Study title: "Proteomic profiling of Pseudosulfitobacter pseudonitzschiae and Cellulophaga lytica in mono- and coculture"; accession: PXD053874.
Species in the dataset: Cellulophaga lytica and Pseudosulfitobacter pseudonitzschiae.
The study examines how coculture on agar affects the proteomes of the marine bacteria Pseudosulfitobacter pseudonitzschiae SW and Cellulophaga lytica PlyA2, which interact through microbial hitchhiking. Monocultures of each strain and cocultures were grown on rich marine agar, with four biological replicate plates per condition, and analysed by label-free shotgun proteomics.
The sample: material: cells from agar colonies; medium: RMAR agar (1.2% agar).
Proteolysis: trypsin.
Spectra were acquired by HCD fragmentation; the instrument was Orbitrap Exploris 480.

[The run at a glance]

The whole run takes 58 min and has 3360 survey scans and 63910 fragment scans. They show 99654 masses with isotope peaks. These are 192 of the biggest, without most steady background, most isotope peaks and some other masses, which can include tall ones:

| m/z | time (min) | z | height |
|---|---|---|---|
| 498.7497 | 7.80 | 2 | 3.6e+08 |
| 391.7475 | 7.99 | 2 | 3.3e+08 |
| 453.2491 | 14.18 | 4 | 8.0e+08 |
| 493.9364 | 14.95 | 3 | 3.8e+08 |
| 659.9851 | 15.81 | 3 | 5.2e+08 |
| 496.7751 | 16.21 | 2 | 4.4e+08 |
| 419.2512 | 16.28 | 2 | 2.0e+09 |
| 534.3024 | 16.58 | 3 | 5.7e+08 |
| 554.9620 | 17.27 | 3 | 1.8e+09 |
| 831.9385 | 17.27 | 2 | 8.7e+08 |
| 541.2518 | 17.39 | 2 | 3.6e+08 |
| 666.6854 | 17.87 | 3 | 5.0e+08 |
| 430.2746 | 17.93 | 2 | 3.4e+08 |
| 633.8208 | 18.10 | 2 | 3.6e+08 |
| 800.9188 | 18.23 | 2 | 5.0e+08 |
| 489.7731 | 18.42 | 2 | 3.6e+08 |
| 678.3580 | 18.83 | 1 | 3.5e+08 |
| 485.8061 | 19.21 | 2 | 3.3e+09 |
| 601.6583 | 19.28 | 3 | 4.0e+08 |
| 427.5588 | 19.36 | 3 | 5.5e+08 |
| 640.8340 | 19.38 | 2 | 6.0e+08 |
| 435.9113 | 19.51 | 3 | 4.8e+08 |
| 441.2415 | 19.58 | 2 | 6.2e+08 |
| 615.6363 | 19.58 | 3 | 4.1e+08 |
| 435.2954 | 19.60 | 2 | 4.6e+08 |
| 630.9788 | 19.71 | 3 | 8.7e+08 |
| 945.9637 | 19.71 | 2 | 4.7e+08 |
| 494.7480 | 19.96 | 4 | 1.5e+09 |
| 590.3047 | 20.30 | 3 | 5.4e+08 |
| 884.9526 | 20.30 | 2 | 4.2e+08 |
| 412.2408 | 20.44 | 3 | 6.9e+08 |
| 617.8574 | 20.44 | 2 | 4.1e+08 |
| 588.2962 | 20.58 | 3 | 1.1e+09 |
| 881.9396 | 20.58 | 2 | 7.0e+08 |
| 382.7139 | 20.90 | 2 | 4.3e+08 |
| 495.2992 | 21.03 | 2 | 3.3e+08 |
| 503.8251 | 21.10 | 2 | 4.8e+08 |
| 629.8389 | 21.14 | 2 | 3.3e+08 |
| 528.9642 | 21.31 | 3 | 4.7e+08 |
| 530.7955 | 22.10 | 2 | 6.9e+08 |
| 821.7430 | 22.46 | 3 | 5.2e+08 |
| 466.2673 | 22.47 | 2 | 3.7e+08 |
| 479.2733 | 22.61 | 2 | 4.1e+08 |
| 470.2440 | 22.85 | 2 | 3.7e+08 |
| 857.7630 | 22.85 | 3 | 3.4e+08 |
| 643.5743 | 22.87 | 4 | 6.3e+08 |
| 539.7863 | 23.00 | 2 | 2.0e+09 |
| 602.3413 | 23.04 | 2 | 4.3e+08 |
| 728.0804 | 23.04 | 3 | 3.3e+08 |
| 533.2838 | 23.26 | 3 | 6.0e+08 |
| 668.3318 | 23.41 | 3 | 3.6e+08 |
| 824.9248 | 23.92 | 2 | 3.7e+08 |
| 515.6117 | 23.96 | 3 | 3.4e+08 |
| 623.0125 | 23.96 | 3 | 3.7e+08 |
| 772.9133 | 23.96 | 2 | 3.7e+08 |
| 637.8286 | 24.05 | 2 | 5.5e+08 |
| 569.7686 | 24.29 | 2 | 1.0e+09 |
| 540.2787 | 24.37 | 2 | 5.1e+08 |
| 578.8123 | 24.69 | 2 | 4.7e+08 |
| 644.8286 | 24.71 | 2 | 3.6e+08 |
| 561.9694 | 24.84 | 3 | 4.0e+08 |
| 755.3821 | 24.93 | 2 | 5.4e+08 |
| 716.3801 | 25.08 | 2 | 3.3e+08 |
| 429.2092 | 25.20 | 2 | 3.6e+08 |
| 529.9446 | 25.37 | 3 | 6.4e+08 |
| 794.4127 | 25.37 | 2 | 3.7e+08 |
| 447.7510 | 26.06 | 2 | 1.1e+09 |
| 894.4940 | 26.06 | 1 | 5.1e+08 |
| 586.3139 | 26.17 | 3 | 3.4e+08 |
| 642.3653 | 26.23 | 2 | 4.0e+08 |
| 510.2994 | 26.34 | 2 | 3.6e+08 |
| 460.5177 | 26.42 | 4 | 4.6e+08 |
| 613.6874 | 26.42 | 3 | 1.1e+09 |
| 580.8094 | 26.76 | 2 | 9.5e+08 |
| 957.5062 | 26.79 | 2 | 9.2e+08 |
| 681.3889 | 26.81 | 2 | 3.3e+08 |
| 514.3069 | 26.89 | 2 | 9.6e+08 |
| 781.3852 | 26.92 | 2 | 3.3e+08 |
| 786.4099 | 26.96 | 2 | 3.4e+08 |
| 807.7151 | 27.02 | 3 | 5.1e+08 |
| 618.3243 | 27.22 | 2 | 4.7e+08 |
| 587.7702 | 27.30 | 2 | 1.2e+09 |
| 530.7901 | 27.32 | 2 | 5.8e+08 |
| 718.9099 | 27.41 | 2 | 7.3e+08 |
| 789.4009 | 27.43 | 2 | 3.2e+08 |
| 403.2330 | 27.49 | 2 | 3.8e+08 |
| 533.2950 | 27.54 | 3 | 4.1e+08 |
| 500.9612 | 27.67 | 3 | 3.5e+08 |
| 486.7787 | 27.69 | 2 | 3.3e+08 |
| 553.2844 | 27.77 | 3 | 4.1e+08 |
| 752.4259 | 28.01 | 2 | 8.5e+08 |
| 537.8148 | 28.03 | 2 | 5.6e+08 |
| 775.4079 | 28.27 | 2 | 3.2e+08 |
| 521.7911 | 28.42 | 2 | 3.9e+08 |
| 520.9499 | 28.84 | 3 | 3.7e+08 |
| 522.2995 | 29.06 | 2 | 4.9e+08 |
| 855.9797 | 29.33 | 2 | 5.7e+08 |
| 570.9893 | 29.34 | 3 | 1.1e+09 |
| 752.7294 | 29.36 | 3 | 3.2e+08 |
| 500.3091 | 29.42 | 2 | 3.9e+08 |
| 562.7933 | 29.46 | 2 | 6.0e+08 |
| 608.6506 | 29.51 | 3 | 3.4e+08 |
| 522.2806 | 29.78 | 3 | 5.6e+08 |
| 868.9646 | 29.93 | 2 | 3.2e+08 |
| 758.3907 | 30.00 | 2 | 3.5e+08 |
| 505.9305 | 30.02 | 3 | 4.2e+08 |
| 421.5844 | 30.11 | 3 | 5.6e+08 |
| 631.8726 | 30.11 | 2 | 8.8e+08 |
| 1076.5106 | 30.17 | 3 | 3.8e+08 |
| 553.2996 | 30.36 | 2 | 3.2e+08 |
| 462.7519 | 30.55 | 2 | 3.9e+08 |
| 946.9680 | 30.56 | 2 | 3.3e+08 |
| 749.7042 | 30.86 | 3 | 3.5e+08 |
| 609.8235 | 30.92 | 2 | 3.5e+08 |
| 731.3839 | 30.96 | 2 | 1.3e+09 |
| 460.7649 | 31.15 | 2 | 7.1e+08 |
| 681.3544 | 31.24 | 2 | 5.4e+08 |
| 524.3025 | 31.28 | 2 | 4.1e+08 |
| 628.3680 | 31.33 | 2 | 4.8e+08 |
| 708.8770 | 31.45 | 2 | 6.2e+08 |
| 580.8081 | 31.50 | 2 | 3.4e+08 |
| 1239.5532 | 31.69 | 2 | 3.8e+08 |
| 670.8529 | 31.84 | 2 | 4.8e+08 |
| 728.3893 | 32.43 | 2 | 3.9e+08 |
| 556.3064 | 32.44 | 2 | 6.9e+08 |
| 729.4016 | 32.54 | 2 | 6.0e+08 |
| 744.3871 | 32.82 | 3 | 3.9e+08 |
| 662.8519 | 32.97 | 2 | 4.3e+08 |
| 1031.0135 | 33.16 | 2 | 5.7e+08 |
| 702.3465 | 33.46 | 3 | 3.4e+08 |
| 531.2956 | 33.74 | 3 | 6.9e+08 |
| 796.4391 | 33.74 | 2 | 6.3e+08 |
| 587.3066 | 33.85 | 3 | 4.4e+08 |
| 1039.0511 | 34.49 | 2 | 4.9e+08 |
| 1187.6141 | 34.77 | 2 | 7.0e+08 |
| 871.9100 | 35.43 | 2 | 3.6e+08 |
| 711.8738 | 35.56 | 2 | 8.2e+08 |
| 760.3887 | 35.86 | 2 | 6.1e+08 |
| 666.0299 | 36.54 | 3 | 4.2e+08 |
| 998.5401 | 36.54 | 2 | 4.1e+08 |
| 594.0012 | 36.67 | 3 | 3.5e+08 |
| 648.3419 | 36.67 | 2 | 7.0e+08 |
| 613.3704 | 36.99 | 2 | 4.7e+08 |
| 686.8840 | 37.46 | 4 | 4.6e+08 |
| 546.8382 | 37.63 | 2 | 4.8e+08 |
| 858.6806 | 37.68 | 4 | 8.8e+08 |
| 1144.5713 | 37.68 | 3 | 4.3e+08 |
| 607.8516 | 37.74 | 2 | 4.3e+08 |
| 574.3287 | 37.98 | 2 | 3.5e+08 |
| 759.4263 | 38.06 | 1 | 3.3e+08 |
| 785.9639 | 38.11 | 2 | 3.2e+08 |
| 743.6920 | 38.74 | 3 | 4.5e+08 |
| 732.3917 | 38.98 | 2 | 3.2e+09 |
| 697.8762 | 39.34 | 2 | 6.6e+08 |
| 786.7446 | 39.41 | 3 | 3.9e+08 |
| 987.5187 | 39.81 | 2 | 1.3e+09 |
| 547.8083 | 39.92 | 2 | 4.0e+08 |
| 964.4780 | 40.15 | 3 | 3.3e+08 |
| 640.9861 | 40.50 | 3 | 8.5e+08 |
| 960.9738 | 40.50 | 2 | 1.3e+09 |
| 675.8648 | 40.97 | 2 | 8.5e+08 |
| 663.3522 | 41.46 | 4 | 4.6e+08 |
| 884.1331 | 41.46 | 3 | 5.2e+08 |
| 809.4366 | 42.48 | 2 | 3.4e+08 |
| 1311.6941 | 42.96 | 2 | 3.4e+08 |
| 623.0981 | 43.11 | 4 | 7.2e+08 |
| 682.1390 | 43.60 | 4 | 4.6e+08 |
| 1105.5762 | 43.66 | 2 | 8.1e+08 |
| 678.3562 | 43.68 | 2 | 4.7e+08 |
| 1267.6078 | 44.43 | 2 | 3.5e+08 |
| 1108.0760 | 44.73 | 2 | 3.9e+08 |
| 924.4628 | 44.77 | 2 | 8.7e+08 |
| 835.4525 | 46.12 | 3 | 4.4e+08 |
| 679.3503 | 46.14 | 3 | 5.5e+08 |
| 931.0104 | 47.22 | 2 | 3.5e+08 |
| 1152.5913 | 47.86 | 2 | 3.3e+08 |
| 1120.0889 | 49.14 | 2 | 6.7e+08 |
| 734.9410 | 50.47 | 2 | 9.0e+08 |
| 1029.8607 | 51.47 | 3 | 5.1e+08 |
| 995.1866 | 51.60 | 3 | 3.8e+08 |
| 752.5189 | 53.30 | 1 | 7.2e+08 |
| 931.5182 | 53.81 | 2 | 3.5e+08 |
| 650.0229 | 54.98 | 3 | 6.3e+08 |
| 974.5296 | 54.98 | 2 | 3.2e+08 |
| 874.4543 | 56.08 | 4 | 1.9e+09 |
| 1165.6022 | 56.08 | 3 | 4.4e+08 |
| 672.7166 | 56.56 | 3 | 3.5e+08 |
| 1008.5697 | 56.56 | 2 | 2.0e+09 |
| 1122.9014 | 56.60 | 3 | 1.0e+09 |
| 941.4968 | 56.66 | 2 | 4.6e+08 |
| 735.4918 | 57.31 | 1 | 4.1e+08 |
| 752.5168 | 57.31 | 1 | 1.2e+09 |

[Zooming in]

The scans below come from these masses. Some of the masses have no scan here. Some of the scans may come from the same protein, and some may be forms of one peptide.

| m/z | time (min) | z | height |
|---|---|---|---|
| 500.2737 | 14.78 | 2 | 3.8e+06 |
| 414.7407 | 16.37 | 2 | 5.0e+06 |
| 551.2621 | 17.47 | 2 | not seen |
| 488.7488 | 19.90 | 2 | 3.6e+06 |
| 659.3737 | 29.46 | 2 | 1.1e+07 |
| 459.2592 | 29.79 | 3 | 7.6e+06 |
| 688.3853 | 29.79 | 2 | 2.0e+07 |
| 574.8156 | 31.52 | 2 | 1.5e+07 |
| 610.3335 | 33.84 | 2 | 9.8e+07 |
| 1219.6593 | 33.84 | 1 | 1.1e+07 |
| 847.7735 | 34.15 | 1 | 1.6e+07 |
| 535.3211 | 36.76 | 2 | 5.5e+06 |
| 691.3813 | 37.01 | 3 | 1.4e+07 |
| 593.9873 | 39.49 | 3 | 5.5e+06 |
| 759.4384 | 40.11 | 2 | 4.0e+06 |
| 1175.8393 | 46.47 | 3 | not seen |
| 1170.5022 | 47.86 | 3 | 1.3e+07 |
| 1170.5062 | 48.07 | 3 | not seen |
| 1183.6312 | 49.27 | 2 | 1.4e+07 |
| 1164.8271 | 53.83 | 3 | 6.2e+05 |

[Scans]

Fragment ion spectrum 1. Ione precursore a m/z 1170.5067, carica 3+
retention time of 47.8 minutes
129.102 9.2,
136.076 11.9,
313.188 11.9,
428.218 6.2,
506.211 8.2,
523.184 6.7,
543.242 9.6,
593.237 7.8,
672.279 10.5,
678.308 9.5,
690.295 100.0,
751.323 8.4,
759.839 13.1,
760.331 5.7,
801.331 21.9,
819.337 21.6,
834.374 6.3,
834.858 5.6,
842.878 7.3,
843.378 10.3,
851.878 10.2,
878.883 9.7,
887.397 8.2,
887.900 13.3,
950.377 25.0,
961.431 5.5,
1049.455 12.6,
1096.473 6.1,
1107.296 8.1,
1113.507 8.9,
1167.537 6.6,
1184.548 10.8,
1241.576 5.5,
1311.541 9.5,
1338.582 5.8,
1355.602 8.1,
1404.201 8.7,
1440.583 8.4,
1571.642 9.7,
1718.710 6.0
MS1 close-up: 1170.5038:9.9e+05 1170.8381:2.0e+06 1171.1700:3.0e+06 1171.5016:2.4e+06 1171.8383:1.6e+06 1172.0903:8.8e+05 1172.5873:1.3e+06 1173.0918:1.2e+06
Fragment ions: 506.211 = y4 | 593.237 = y5 | 690.295 = y6 | 819.337 = y7 | 950.377 = y8 | 1049.455 = y9 | 1311.541 = y11 | 1440.583 = y12 | 1571.642 = y13 | 1718.710 = y14 | 1113.507 = b9 | 1184.548 = b10 | 1241.576 = b11 | 1355.602 = b12 | 678.308 = b12(2+) | 759.839 = b13(2+) | 672.279 = y6-H2O | 801.331 = y7-H2O | 1096.473 = b9-NH3 | 1338.582 = b12-NH3 | 751.323 = b13-NH3(2+) | 851.878 = b15-H2O(2+) | 887.397 = b16-H2O(2+) | 887.900 = b16-NH3(2+) | 961.431 = b17-NH3(2+) | 313.188 = PSK internal | 523.184 = FMED internal | 543.242 = PSKDD internal | 136.076 = Y immonium
First choice: QLMDHPDYLAGNYTTAFMEDFVMEPSKDDE
How sure: very high, 99%
Other candidates: none found

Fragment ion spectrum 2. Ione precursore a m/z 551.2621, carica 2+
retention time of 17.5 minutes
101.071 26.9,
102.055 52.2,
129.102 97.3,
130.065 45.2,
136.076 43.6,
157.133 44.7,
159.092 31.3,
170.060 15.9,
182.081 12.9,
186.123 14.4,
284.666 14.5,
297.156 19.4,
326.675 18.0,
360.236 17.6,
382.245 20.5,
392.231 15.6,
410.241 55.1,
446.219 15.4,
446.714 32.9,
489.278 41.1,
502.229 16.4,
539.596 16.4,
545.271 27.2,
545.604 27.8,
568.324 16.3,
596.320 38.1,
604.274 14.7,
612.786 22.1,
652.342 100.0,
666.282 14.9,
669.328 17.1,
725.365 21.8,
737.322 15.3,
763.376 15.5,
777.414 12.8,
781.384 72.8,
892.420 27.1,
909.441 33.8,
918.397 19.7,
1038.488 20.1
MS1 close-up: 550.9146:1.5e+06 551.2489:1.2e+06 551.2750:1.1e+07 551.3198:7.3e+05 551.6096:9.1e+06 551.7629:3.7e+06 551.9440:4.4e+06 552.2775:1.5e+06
Fragment ions: no assignments
First choice: no peptide assigned
Part of the spectrum fits: EGKIWEQEYERGK (3+), giving 360.236 = y3 | 489.278 = y4 | 652.342 = y5 | 781.384 = y6 | 909.441 = y7 | 1038.488 = y8

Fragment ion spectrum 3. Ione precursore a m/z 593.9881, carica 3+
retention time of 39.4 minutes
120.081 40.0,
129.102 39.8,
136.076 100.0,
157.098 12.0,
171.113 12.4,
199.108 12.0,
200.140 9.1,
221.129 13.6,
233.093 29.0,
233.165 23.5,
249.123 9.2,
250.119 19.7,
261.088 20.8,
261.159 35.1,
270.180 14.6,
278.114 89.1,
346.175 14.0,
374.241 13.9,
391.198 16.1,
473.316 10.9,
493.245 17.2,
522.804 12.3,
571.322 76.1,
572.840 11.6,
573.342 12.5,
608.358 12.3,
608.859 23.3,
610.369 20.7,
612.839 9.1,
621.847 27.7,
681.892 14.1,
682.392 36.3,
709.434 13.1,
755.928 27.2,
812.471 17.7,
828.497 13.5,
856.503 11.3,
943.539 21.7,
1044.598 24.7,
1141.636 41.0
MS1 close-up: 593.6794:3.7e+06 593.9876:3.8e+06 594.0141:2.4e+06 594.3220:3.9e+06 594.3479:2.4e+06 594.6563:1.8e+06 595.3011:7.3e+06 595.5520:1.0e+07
Fragment ions: 261.159 = y2 | 374.241 = y3 | 473.316 = y4 | 610.369 = y5 | 709.434 = y6 | 856.503 = y7 | 943.539 = y8 | 1044.598 = y9 | 522.804 = y9(2+) | 1141.636 = y10 | 571.322 = y10(2+) | 621.847 = y11(2+) | 278.114 = b2 | 391.198 = b3 | 129.102 = y1-H2O | 612.839 = y11-H2O(2+) | 261.088 = b2-NH3 | 250.119 = a2 | 171.113 = TP-CO internal | 199.108 = TP internal | 221.129 = FT-CO internal | 249.123 = FT internal | 346.175 = FTP internal | 120.081 = F immonium | 136.076 = Y immonium
First choice: YNLFTPTSFVHVLNK
How sure: very high, 99%
Other candidates: none found

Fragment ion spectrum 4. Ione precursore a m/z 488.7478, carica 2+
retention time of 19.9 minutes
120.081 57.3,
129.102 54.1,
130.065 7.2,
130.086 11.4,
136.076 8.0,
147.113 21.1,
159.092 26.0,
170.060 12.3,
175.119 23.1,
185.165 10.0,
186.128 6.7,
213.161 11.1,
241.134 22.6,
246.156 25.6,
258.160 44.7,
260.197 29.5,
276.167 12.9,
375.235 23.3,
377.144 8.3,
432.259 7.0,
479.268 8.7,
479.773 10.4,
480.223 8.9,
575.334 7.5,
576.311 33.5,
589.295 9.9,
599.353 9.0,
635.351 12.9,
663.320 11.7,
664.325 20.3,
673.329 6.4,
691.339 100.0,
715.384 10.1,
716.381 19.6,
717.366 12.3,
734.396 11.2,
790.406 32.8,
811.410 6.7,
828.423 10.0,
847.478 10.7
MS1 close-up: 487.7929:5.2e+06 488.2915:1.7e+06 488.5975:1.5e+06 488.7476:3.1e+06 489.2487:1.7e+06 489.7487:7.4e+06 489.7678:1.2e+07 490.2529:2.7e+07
Fragment ions: 175.119 = y1 | 375.235 = y3 | 432.259 = y4 | 576.311 = y6 | 691.339 = y7 | 790.406 = y8 | 673.329 = y7-H2O | 258.160 = a2 | 159.092 = W immonium
First choice: WVDGSGLSR
How sure: very high, 99%
Other candidates: none found

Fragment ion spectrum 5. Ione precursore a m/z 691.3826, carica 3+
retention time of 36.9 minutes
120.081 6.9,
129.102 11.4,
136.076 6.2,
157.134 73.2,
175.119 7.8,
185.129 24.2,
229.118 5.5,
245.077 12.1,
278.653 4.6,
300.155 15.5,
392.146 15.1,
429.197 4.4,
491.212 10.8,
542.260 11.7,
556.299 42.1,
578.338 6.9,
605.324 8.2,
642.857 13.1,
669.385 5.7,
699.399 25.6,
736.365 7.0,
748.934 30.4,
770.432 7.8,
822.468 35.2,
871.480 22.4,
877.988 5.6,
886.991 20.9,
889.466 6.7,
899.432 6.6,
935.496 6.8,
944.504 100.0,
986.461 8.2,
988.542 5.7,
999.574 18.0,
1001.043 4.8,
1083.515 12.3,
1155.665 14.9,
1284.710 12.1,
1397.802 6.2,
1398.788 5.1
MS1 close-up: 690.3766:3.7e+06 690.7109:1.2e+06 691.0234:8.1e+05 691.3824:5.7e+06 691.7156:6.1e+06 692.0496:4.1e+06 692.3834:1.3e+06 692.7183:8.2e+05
Fragment ions: 175.119 = y1 | 556.299 = y4 | 278.653 = y4(2+) | 669.385 = y5 | 770.432 = y6 | 871.480 = y7 | 999.574 = y8 | 1155.665 = y10 | 578.338 = y10(2+) | 1284.710 = y11 | 642.857 = y11(2+) | 1397.802 = y12 | 699.399 = y12(2+) | 748.934 = y13(2+) | 822.468 = y14(2+) | 886.991 = y15(2+) | 944.504 = y16(2+) | 1001.043 = y17(2+) | 185.129 = b2 | 300.155 = b3 | 429.197 = b4 | 877.988 = y15-H2O(2+) | 935.496 = y16-H2O(2+) | 157.134 = a2 | 229.118 = LD internal | 245.077 = DE internal | 392.146 = DEF internal | 491.212 = DEFV internal | 120.081 = F immonium
First choice: ALDEFVIEGVKTTIPFHR
How sure: very high, 99%
Other candidates: none found

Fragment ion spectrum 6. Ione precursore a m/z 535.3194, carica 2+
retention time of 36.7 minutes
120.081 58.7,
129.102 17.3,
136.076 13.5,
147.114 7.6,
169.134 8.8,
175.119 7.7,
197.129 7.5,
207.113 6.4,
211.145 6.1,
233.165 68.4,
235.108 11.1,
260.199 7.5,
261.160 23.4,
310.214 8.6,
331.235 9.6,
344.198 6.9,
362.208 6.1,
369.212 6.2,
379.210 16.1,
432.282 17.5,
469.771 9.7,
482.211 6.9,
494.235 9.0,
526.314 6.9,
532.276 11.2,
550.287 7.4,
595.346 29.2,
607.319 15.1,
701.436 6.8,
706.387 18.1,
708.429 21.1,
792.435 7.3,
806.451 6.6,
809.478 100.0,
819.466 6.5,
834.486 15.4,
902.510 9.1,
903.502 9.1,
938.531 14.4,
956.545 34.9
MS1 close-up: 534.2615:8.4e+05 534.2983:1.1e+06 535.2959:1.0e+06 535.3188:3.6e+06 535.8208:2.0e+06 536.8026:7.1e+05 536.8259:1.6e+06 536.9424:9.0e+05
Fragment ions: 147.114 = y1 | 260.199 = y2 | 331.235 = y3 | 432.282 = y4 | 595.346 = y5 | 708.429 = y6 | 809.478 = y7 | 956.545 = y8 | 261.160 = b2 | 362.208 = b3 | 129.102 = y1-H2O | 938.531 = y8-H2O | 469.771 = y8-H2O(2+) | 344.198 = b3-H2O | 792.435 = b7-H2O | 233.165 = a2 | 526.314 = p-H2O(2+) | 120.081 = F immonium | 136.076 = Y immonium
First choice: IFTLYTALK
How sure: very high, 99%
Other candidates: none found
Likely interfering peptide: YKPIVVPVVIDGFR (3+), giving 175.119 = y1 | 379.210 = y3 | 494.235 = y4 | 607.319 = y5 | 706.387 = y6 | 902.510 = y8

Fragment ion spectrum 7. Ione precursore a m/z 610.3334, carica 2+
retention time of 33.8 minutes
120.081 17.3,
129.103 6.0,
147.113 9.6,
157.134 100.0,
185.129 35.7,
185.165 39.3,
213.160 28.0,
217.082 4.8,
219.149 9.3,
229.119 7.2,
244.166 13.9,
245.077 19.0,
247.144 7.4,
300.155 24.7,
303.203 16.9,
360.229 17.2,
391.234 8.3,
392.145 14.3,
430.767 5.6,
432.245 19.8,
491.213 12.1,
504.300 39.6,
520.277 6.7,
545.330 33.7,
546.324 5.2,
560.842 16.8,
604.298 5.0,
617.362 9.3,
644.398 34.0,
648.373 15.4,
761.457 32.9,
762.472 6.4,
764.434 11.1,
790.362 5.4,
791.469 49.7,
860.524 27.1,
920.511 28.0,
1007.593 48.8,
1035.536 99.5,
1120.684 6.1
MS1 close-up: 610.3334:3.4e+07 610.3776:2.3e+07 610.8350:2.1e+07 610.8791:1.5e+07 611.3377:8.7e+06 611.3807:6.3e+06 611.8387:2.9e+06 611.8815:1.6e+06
Against scan 5, this peptide measures about 852.47 Da lighter. Recurring here: that scan's b2 and b3. Shifted by that mass: that scan's y11 to 432.245 (y4 here), y12 to 545.330 (y5 here).
Fragment ions: 147.113 = y1 | 303.203 = y3 | 432.245 = y4 | 545.330 = y5 | 644.398 = y6 | 791.469 = y7 | 920.511 = y8 | 1035.536 = y9 | 185.129 = b2 | 300.155 = b3 | 129.103 = y1-H2O | 157.134 = a2 | 217.082 = DE-CO internal | 219.149 = FV-CO internal | 229.119 = LD internal | 245.077 = DE internal | 247.144 = FV internal | 392.145 = DEF internal | 491.213 = DEFV internal | 120.081 = F immonium
First choice: ALDEFVIEGVK
How sure: very high, 99%
Other candidates: none found
Likely interfering peptide: VLFVLKEFPK (2+), giving 213.160 = b2 | 244.166 = y2 | 360.229 = b3 | 391.234 = y3 | 520.277 = y4 | 648.373 = y5 | 761.457 = y6 | 860.524 = y7 | 1007.593 = y8 | 1120.684 = y9

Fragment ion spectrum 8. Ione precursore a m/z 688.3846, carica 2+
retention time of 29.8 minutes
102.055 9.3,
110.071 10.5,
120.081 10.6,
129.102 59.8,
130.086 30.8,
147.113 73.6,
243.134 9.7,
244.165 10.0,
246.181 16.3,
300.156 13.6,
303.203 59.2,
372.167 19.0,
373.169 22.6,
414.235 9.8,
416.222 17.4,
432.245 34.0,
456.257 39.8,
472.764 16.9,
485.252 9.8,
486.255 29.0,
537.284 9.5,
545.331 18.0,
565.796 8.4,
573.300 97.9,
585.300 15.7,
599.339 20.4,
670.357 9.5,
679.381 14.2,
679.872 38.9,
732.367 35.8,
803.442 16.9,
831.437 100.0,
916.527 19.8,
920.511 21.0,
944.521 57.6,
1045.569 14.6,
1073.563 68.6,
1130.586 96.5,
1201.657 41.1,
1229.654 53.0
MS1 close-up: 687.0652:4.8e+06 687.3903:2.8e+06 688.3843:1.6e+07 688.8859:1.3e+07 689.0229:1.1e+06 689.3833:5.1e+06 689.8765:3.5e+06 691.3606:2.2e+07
Against scan 7, this peptide measures about 156.10 Da heavier. The peaks in common include that scan's y1, y3, y4, y5 and y8. Shifted by that mass: that scan's b3 to 456.257 (b4 here).
Fragment ions: 147.113 = y1 | 246.181 = y2 | 303.203 = y3 | 432.245 = y4 | 545.331 = y5 | 920.511 = y8 | 456.257 = b4 | 585.300 = b5 | 732.367 = b6 | 831.437 = b7 | 416.222 = b7(2+) | 944.521 = b8 | 472.764 = b8(2+) | 1073.563 = b9 | 537.284 = b9(2+) | 1130.586 = b10 | 565.796 = b10(2+) | 1229.654 = b11 | 129.102 = y1-H2O | 130.086 = y1-NH3 | 414.235 = y4-H2O | 1201.657 = y11-H2O | 803.442 = a7 | 916.527 = a8 | 1045.569 = a9 | 679.381 = p-H2O(2+) | 679.872 = p-NH3(2+) | 243.134 = IE internal | 300.156 = ALD internal | 102.055 = E immonium | 120.081 = F immonium
First choice: RALDEFVIEGVK
How sure: very high, 99%
Other candidates: none found

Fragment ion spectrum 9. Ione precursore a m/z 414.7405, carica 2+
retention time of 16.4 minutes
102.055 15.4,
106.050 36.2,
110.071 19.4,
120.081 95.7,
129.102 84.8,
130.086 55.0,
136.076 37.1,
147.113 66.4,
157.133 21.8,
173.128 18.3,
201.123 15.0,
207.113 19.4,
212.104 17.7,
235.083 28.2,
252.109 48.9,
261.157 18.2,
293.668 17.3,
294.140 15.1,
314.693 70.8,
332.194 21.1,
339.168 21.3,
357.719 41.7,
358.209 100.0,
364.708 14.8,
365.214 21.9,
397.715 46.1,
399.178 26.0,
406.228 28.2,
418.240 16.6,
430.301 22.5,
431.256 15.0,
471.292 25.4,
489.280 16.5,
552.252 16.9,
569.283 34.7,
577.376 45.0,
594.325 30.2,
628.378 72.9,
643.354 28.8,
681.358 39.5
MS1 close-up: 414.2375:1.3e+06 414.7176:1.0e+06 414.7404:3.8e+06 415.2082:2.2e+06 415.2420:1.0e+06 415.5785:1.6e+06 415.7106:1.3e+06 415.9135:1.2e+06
Fragment ions: 147.113 = y1 | 430.301 = y4 | 577.376 = y5 | 357.719 = y6(2+) | 252.109 = b2 | 399.178 = b3 | 569.283 = b5 | 129.102 = y1-H2O | 130.086 = y1-NH3 | 235.083 = b2-NH3 | 552.252 = b5-NH3 | 406.228 = p-NH3(2+) | 110.071 = H immonium | 120.081 = F immonium
First choice: NHFIGIK
How sure: very high, 99%
Other candidates: none found

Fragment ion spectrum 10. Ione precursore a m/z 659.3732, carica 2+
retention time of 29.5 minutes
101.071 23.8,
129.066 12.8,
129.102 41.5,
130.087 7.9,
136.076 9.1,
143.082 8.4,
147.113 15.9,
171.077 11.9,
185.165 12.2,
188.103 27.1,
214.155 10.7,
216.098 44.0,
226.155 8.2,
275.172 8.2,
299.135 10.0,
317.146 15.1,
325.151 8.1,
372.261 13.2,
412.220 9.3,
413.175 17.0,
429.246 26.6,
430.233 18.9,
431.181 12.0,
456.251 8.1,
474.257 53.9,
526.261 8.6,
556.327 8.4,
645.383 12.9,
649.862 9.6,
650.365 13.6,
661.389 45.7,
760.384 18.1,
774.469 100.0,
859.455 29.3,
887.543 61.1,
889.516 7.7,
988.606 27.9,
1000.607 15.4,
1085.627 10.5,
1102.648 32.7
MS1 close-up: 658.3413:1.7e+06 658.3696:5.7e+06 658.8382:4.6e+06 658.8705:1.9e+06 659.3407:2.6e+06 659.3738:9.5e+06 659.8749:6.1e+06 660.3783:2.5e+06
Fragment ions: 147.113 = y1 | 661.389 = y6 | 774.469 = y7 | 988.606 = y9 | 1102.648 = y10 | 216.098 = b2 | 129.102 = y1-H2O | 130.087 = y1-NH3 | 1085.627 = y10-NH3 | 413.175 = b4-H2O | 526.261 = b5-H2O | 188.103 = a2 | 650.365 = p-H2O(2+) | 299.135 = TNT-H2O internal | 317.146 = TNT internal | 430.233 = TNTI internal
First choice: NTNTIISNSLLK
How sure: very high, 99%
Other candidates: none found

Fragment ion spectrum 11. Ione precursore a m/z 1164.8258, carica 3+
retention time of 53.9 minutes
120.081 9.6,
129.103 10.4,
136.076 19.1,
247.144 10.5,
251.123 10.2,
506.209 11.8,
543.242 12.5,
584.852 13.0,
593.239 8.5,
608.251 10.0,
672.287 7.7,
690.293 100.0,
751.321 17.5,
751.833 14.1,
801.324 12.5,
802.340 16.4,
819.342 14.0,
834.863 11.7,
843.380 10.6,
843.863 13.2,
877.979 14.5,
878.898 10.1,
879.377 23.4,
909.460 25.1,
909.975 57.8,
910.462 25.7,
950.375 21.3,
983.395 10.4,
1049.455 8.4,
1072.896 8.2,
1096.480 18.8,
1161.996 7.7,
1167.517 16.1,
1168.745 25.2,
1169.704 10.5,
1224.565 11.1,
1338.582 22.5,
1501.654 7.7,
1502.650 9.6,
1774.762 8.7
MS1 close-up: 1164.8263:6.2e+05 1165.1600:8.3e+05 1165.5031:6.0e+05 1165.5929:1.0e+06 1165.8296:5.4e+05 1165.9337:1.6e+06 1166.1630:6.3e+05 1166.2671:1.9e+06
Relative to scan 1, this peptide measures about 17.04 Da lighter. Recurring here: scan 1's y4, y5, y6, y7, y8 and y9. Shifted by that mass, divided by the ion's charge: that scan's b9 to 1096.480, b10 to 1167.517, b12 to 1338.582, b13(2+) to 751.321.
Fragment ions: 506.209 = y4 | 593.239 = y5 | 690.293 = y6 | 819.342 = y7 | 950.375 = y8 | 1049.455 = y9 | 608.251 = b5 | 983.395 = b8 | 1096.480 = b9 | 1167.517 = b10 | 1338.582 = b12 | 1501.654 = b13 | 751.321 = b13(2+) | 1774.762 = b16 | 672.287 = y6-H2O | 801.324 = y7-H2O | 1502.650 = y26-H2O(2+) | 843.380 = b15-H2O(2+) | 843.863 = b15-NH3(2+) | 878.898 = b16-H2O(2+) | 879.377 = b16-NH3(2+) | 247.144 = FV internal | 543.242 = PSKDD internal | 120.081 = F immonium | 136.076 = Y immonium
First choice: [Gln->pyro-Glu]-QLMDHPDYLAGNYTTAFMEDFVMEPSKDDE
How sure: high, 90%
Other candidates: none found

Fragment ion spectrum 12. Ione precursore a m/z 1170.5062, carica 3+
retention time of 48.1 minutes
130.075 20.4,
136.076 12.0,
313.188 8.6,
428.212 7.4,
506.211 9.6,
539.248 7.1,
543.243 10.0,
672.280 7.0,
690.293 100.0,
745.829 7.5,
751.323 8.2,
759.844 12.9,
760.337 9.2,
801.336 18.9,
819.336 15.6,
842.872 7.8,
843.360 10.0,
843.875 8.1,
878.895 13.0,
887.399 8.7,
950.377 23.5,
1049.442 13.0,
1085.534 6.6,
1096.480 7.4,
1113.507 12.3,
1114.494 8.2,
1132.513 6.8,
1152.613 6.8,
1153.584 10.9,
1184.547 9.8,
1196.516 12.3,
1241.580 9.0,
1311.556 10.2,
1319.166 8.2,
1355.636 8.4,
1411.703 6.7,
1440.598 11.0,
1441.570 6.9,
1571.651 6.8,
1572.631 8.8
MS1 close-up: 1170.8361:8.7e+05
The same precursor as scan 1 and at about the same time. Recurring here: that scan's y4, y6, y7, y8, y9, y11, y12 and y13.
Fragment ions: 506.211 = y4 | 690.293 = y6 | 819.336 = y7 | 950.377 = y8 | 1049.442 = y9 | 1196.516 = y10 | 1311.556 = y11 | 1440.598 = y12 | 1571.651 = y13 | 1113.507 = b9 | 1184.547 = b10 | 1241.580 = b11 | 759.844 = b13(2+) | 672.280 = y6-H2O | 801.336 = y7-H2O | 1096.480 = b9-NH3 | 751.323 = b13-NH3(2+) | 887.399 = b16-H2O(2+) | 313.188 = PSK internal | 543.243 = PSKDD internal | 136.076 = Y immonium
First choice: QLMDHPDYLAGNYTTAFMEDFVMEPSKDDE
How sure: high, 90%
Other candidates: none found

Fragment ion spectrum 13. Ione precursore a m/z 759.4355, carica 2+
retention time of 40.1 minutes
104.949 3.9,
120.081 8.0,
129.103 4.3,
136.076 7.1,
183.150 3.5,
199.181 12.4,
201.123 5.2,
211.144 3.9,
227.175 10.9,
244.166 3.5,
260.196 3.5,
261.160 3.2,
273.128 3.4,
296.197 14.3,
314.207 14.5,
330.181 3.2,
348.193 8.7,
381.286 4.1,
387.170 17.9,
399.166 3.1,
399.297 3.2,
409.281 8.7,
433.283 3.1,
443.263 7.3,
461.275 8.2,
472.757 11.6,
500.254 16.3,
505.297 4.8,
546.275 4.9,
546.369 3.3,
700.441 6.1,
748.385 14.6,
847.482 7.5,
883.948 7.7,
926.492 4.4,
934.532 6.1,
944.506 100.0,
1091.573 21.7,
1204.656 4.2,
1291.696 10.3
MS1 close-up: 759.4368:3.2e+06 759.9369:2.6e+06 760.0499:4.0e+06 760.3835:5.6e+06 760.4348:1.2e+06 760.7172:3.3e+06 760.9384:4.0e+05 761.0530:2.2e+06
Fragment ions: 260.196 = y2 | 505.297 = y5 | 748.385 = y8 | 944.506 = y10 | 472.757 = y10(2+) | 1091.573 = y11 | 1204.656 = y12 | 1291.696 = y13 | 227.175 = b2 | 314.207 = b3 | 129.103 = y1-H2O | 926.492 = y10-H2O | 296.197 = b3-H2O | 409.281 = b4-H2O | 199.181 = a2 | 201.123 = LS internal | 261.160 = LF internal | 330.181 = SLF-H2O internal | 348.193 = SLF internal | 461.275 = LSLF internal | 120.081 = F immonium
First choice: LLSLFPVGGESGTLK
How sure: very high, 99%
Other candidates: none found

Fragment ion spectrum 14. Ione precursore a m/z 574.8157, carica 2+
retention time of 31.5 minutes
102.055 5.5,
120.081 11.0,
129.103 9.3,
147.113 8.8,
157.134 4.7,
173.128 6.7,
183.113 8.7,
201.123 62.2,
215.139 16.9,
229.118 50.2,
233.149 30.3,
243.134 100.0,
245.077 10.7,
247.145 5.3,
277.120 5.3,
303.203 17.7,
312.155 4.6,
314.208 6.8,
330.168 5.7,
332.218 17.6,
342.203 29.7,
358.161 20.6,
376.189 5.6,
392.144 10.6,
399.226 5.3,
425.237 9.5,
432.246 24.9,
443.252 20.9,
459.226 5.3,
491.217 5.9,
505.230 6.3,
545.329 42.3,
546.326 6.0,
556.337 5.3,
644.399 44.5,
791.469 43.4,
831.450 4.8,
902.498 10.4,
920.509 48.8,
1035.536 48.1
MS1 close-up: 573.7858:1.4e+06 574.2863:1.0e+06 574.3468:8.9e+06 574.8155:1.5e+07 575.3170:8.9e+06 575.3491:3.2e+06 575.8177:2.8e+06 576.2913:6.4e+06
Compared with scan 7, the neutral mass is about 71.04 Da lighter. Shared peaks include scan 7's y1, y3, y4, y5, y6, y7, y8 and y9. Shifted by that mass: scan 7's b3 to 229.118 (b2 here).
Fragment ions: 147.113 = y1 | 303.203 = y3 | 432.246 = y4 | 545.329 = y5 | 644.399 = y6 | 791.469 = y7 | 920.509 = y8 | 1035.536 = y9 | 229.118 = b2 | 358.161 = b3 | 505.230 = b4 | 129.103 = y1-H2O | 902.498 = y8-H2O | 201.123 = a2 | 330.168 = a3 | 215.139 = IE-CO internal | 243.134 = IE internal | 245.077 = DE internal | 247.145 = FV internal | 277.120 = EF internal | 342.203 = VIE internal | 376.189 = EFV internal | 392.144 = DEF internal | 399.226 = VIEG internal | 491.217 = DEFV internal | 102.055 = E immonium | 120.081 = F immonium
First choice: LDEFVIEGVK
How sure: very high, 99%
Other candidates: none found

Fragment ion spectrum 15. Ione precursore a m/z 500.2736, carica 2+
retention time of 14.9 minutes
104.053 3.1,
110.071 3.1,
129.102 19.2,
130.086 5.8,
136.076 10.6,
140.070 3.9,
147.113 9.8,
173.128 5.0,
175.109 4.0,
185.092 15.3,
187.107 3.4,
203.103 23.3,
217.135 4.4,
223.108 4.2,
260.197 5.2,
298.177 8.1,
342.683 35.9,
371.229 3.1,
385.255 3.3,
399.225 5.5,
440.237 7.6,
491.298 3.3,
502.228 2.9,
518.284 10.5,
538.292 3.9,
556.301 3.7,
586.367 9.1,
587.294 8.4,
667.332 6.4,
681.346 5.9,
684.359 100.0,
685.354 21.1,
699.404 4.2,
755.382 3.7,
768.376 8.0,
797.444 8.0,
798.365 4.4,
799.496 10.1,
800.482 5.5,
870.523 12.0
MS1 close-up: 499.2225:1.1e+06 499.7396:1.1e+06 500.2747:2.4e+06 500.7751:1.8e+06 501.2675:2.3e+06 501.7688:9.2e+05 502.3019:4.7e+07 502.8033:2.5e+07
Fragment ions: 440.237 = y3 | 684.359 = y5 | 342.683 = y5(2+) | 797.444 = y6 | 399.225 = y6(2+) | 203.103 = b2 | 667.332 = y5-NH3 | 185.092 = b2-H2O | 298.177 = b3-H2O | 175.109 = a2 | 538.292 = PFHR internal | 110.071 = H immonium
First choice: TTIPFHRQ
How sure: high, 95%
Other candidates: none found

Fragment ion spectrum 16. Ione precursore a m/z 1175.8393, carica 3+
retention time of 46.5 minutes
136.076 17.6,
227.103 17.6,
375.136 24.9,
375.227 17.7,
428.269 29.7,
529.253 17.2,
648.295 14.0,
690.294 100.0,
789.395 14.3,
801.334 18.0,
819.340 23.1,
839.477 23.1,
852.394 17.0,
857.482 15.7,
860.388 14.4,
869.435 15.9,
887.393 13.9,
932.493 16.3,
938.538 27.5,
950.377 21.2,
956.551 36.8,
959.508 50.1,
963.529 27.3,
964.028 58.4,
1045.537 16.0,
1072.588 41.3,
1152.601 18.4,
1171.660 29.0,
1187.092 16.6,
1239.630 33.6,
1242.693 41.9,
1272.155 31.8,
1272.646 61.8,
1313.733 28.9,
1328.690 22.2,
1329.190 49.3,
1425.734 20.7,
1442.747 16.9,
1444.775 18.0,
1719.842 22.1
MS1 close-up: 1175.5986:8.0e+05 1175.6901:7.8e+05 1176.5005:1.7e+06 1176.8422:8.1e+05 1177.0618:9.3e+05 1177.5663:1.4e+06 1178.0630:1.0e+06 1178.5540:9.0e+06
Fragment ions: 690.294 = y6 | 819.340 = y7 | 950.377 = y8 | 801.334 = y7-H2O | 887.393 = b16-H2O(2+) | 136.076 = Y immonium
First choice: QLMDHPDYLAGNYTTAFM[Oxidation]EDFVMEPSKDDE
How sure: very low, 35%
Other candidates: QLM[Oxidation]DHPDYLAGNYTTAFMEDFVMEPSKDDE - very low, 20%; something unlisted - low, 45%
The doubt is over which residue is modified.

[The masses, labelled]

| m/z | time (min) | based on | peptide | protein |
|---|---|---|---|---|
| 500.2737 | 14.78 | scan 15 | TTIPFHRQ | Biotin carboxylase (F0RGR5) |
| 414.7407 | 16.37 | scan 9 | NHFIGIK | Peptidase S13 D-Ala-D-Ala carboxypeptidase C (F0RI42) |
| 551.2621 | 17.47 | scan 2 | no label | - |
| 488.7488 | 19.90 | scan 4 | WVDGSGLSR | Peptidase S13 D-Ala-D-Ala carboxypeptidase C (F0RI42) |
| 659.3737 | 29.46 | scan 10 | NTNTIISNSLLK | Peptidase S13 D-Ala-D-Ala carboxypeptidase C (F0RI42) |
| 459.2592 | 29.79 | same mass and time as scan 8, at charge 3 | RALDEFVIEGVK | Biotin carboxylase (F0RGR5) |
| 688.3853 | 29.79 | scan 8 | RALDEFVIEGVK | Biotin carboxylase (F0RGR5) |
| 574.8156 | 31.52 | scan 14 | LDEFVIEGVK | Biotin carboxylase (F0RGR5) |
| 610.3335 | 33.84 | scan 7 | ALDEFVIEGVK | Biotin carboxylase (F0RGR5) |
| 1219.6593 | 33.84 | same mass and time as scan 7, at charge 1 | ALDEFVIEGVK | Biotin carboxylase (F0RGR5) |
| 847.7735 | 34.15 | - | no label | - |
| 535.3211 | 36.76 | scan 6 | IFTLYTALK | Peptidase S13 D-Ala-D-Ala carboxypeptidase C (F0RI42) |
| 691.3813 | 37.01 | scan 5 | ALDEFVIEGVKTTIPFHR | Biotin carboxylase (F0RGR5) |
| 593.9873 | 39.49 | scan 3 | YNLFTPTSFVHVLNK | Peptidase S13 D-Ala-D-Ala carboxypeptidase C (F0RI42) |
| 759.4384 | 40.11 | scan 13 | LLSLFPVGGESGTLK | Peptidase S13 D-Ala-D-Ala carboxypeptidase C (F0RI42) |
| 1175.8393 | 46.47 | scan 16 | QLMDHPDYLAGNYTTAFM[Oxidation]EDFVMEPSKDDE (only a guess) | Biotin carboxylase (F0RGR5), if the peptide is right |
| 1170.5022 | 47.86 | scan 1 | QLMDHPDYLAGNYTTAFMEDFVMEPSKDDE | Biotin carboxylase (F0RGR5) |
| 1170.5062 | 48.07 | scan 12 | QLMDHPDYLAGNYTTAFMEDFVMEPSKDDE | Biotin carboxylase (F0RGR5) |
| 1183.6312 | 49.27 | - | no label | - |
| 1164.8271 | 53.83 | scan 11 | [Gln->pyro-Glu]-QLMDHPDYLAGNYTTAFMEDFVMEPSKDDE | Biotin carboxylase (F0RGR5) |

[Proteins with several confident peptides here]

- Scans 1, 5, 7, 8, 11, 12, 14 and 15: 6 peptides of Biotin carboxylase (Celly_1266, F0RGR5). These scans cover residues 403-451 of its 451 residues. Scan 16 may belong here too.
- Scans 3, 4, 6, 9, 10 and 13: 6 peptides of Peptidase S13 D-Ala-D-Ala carboxypeptidase C (Celly_2506, F0RI42). These scans cover residues 36-54, 81-89, 317-340 and 350-364 of its 431 residues.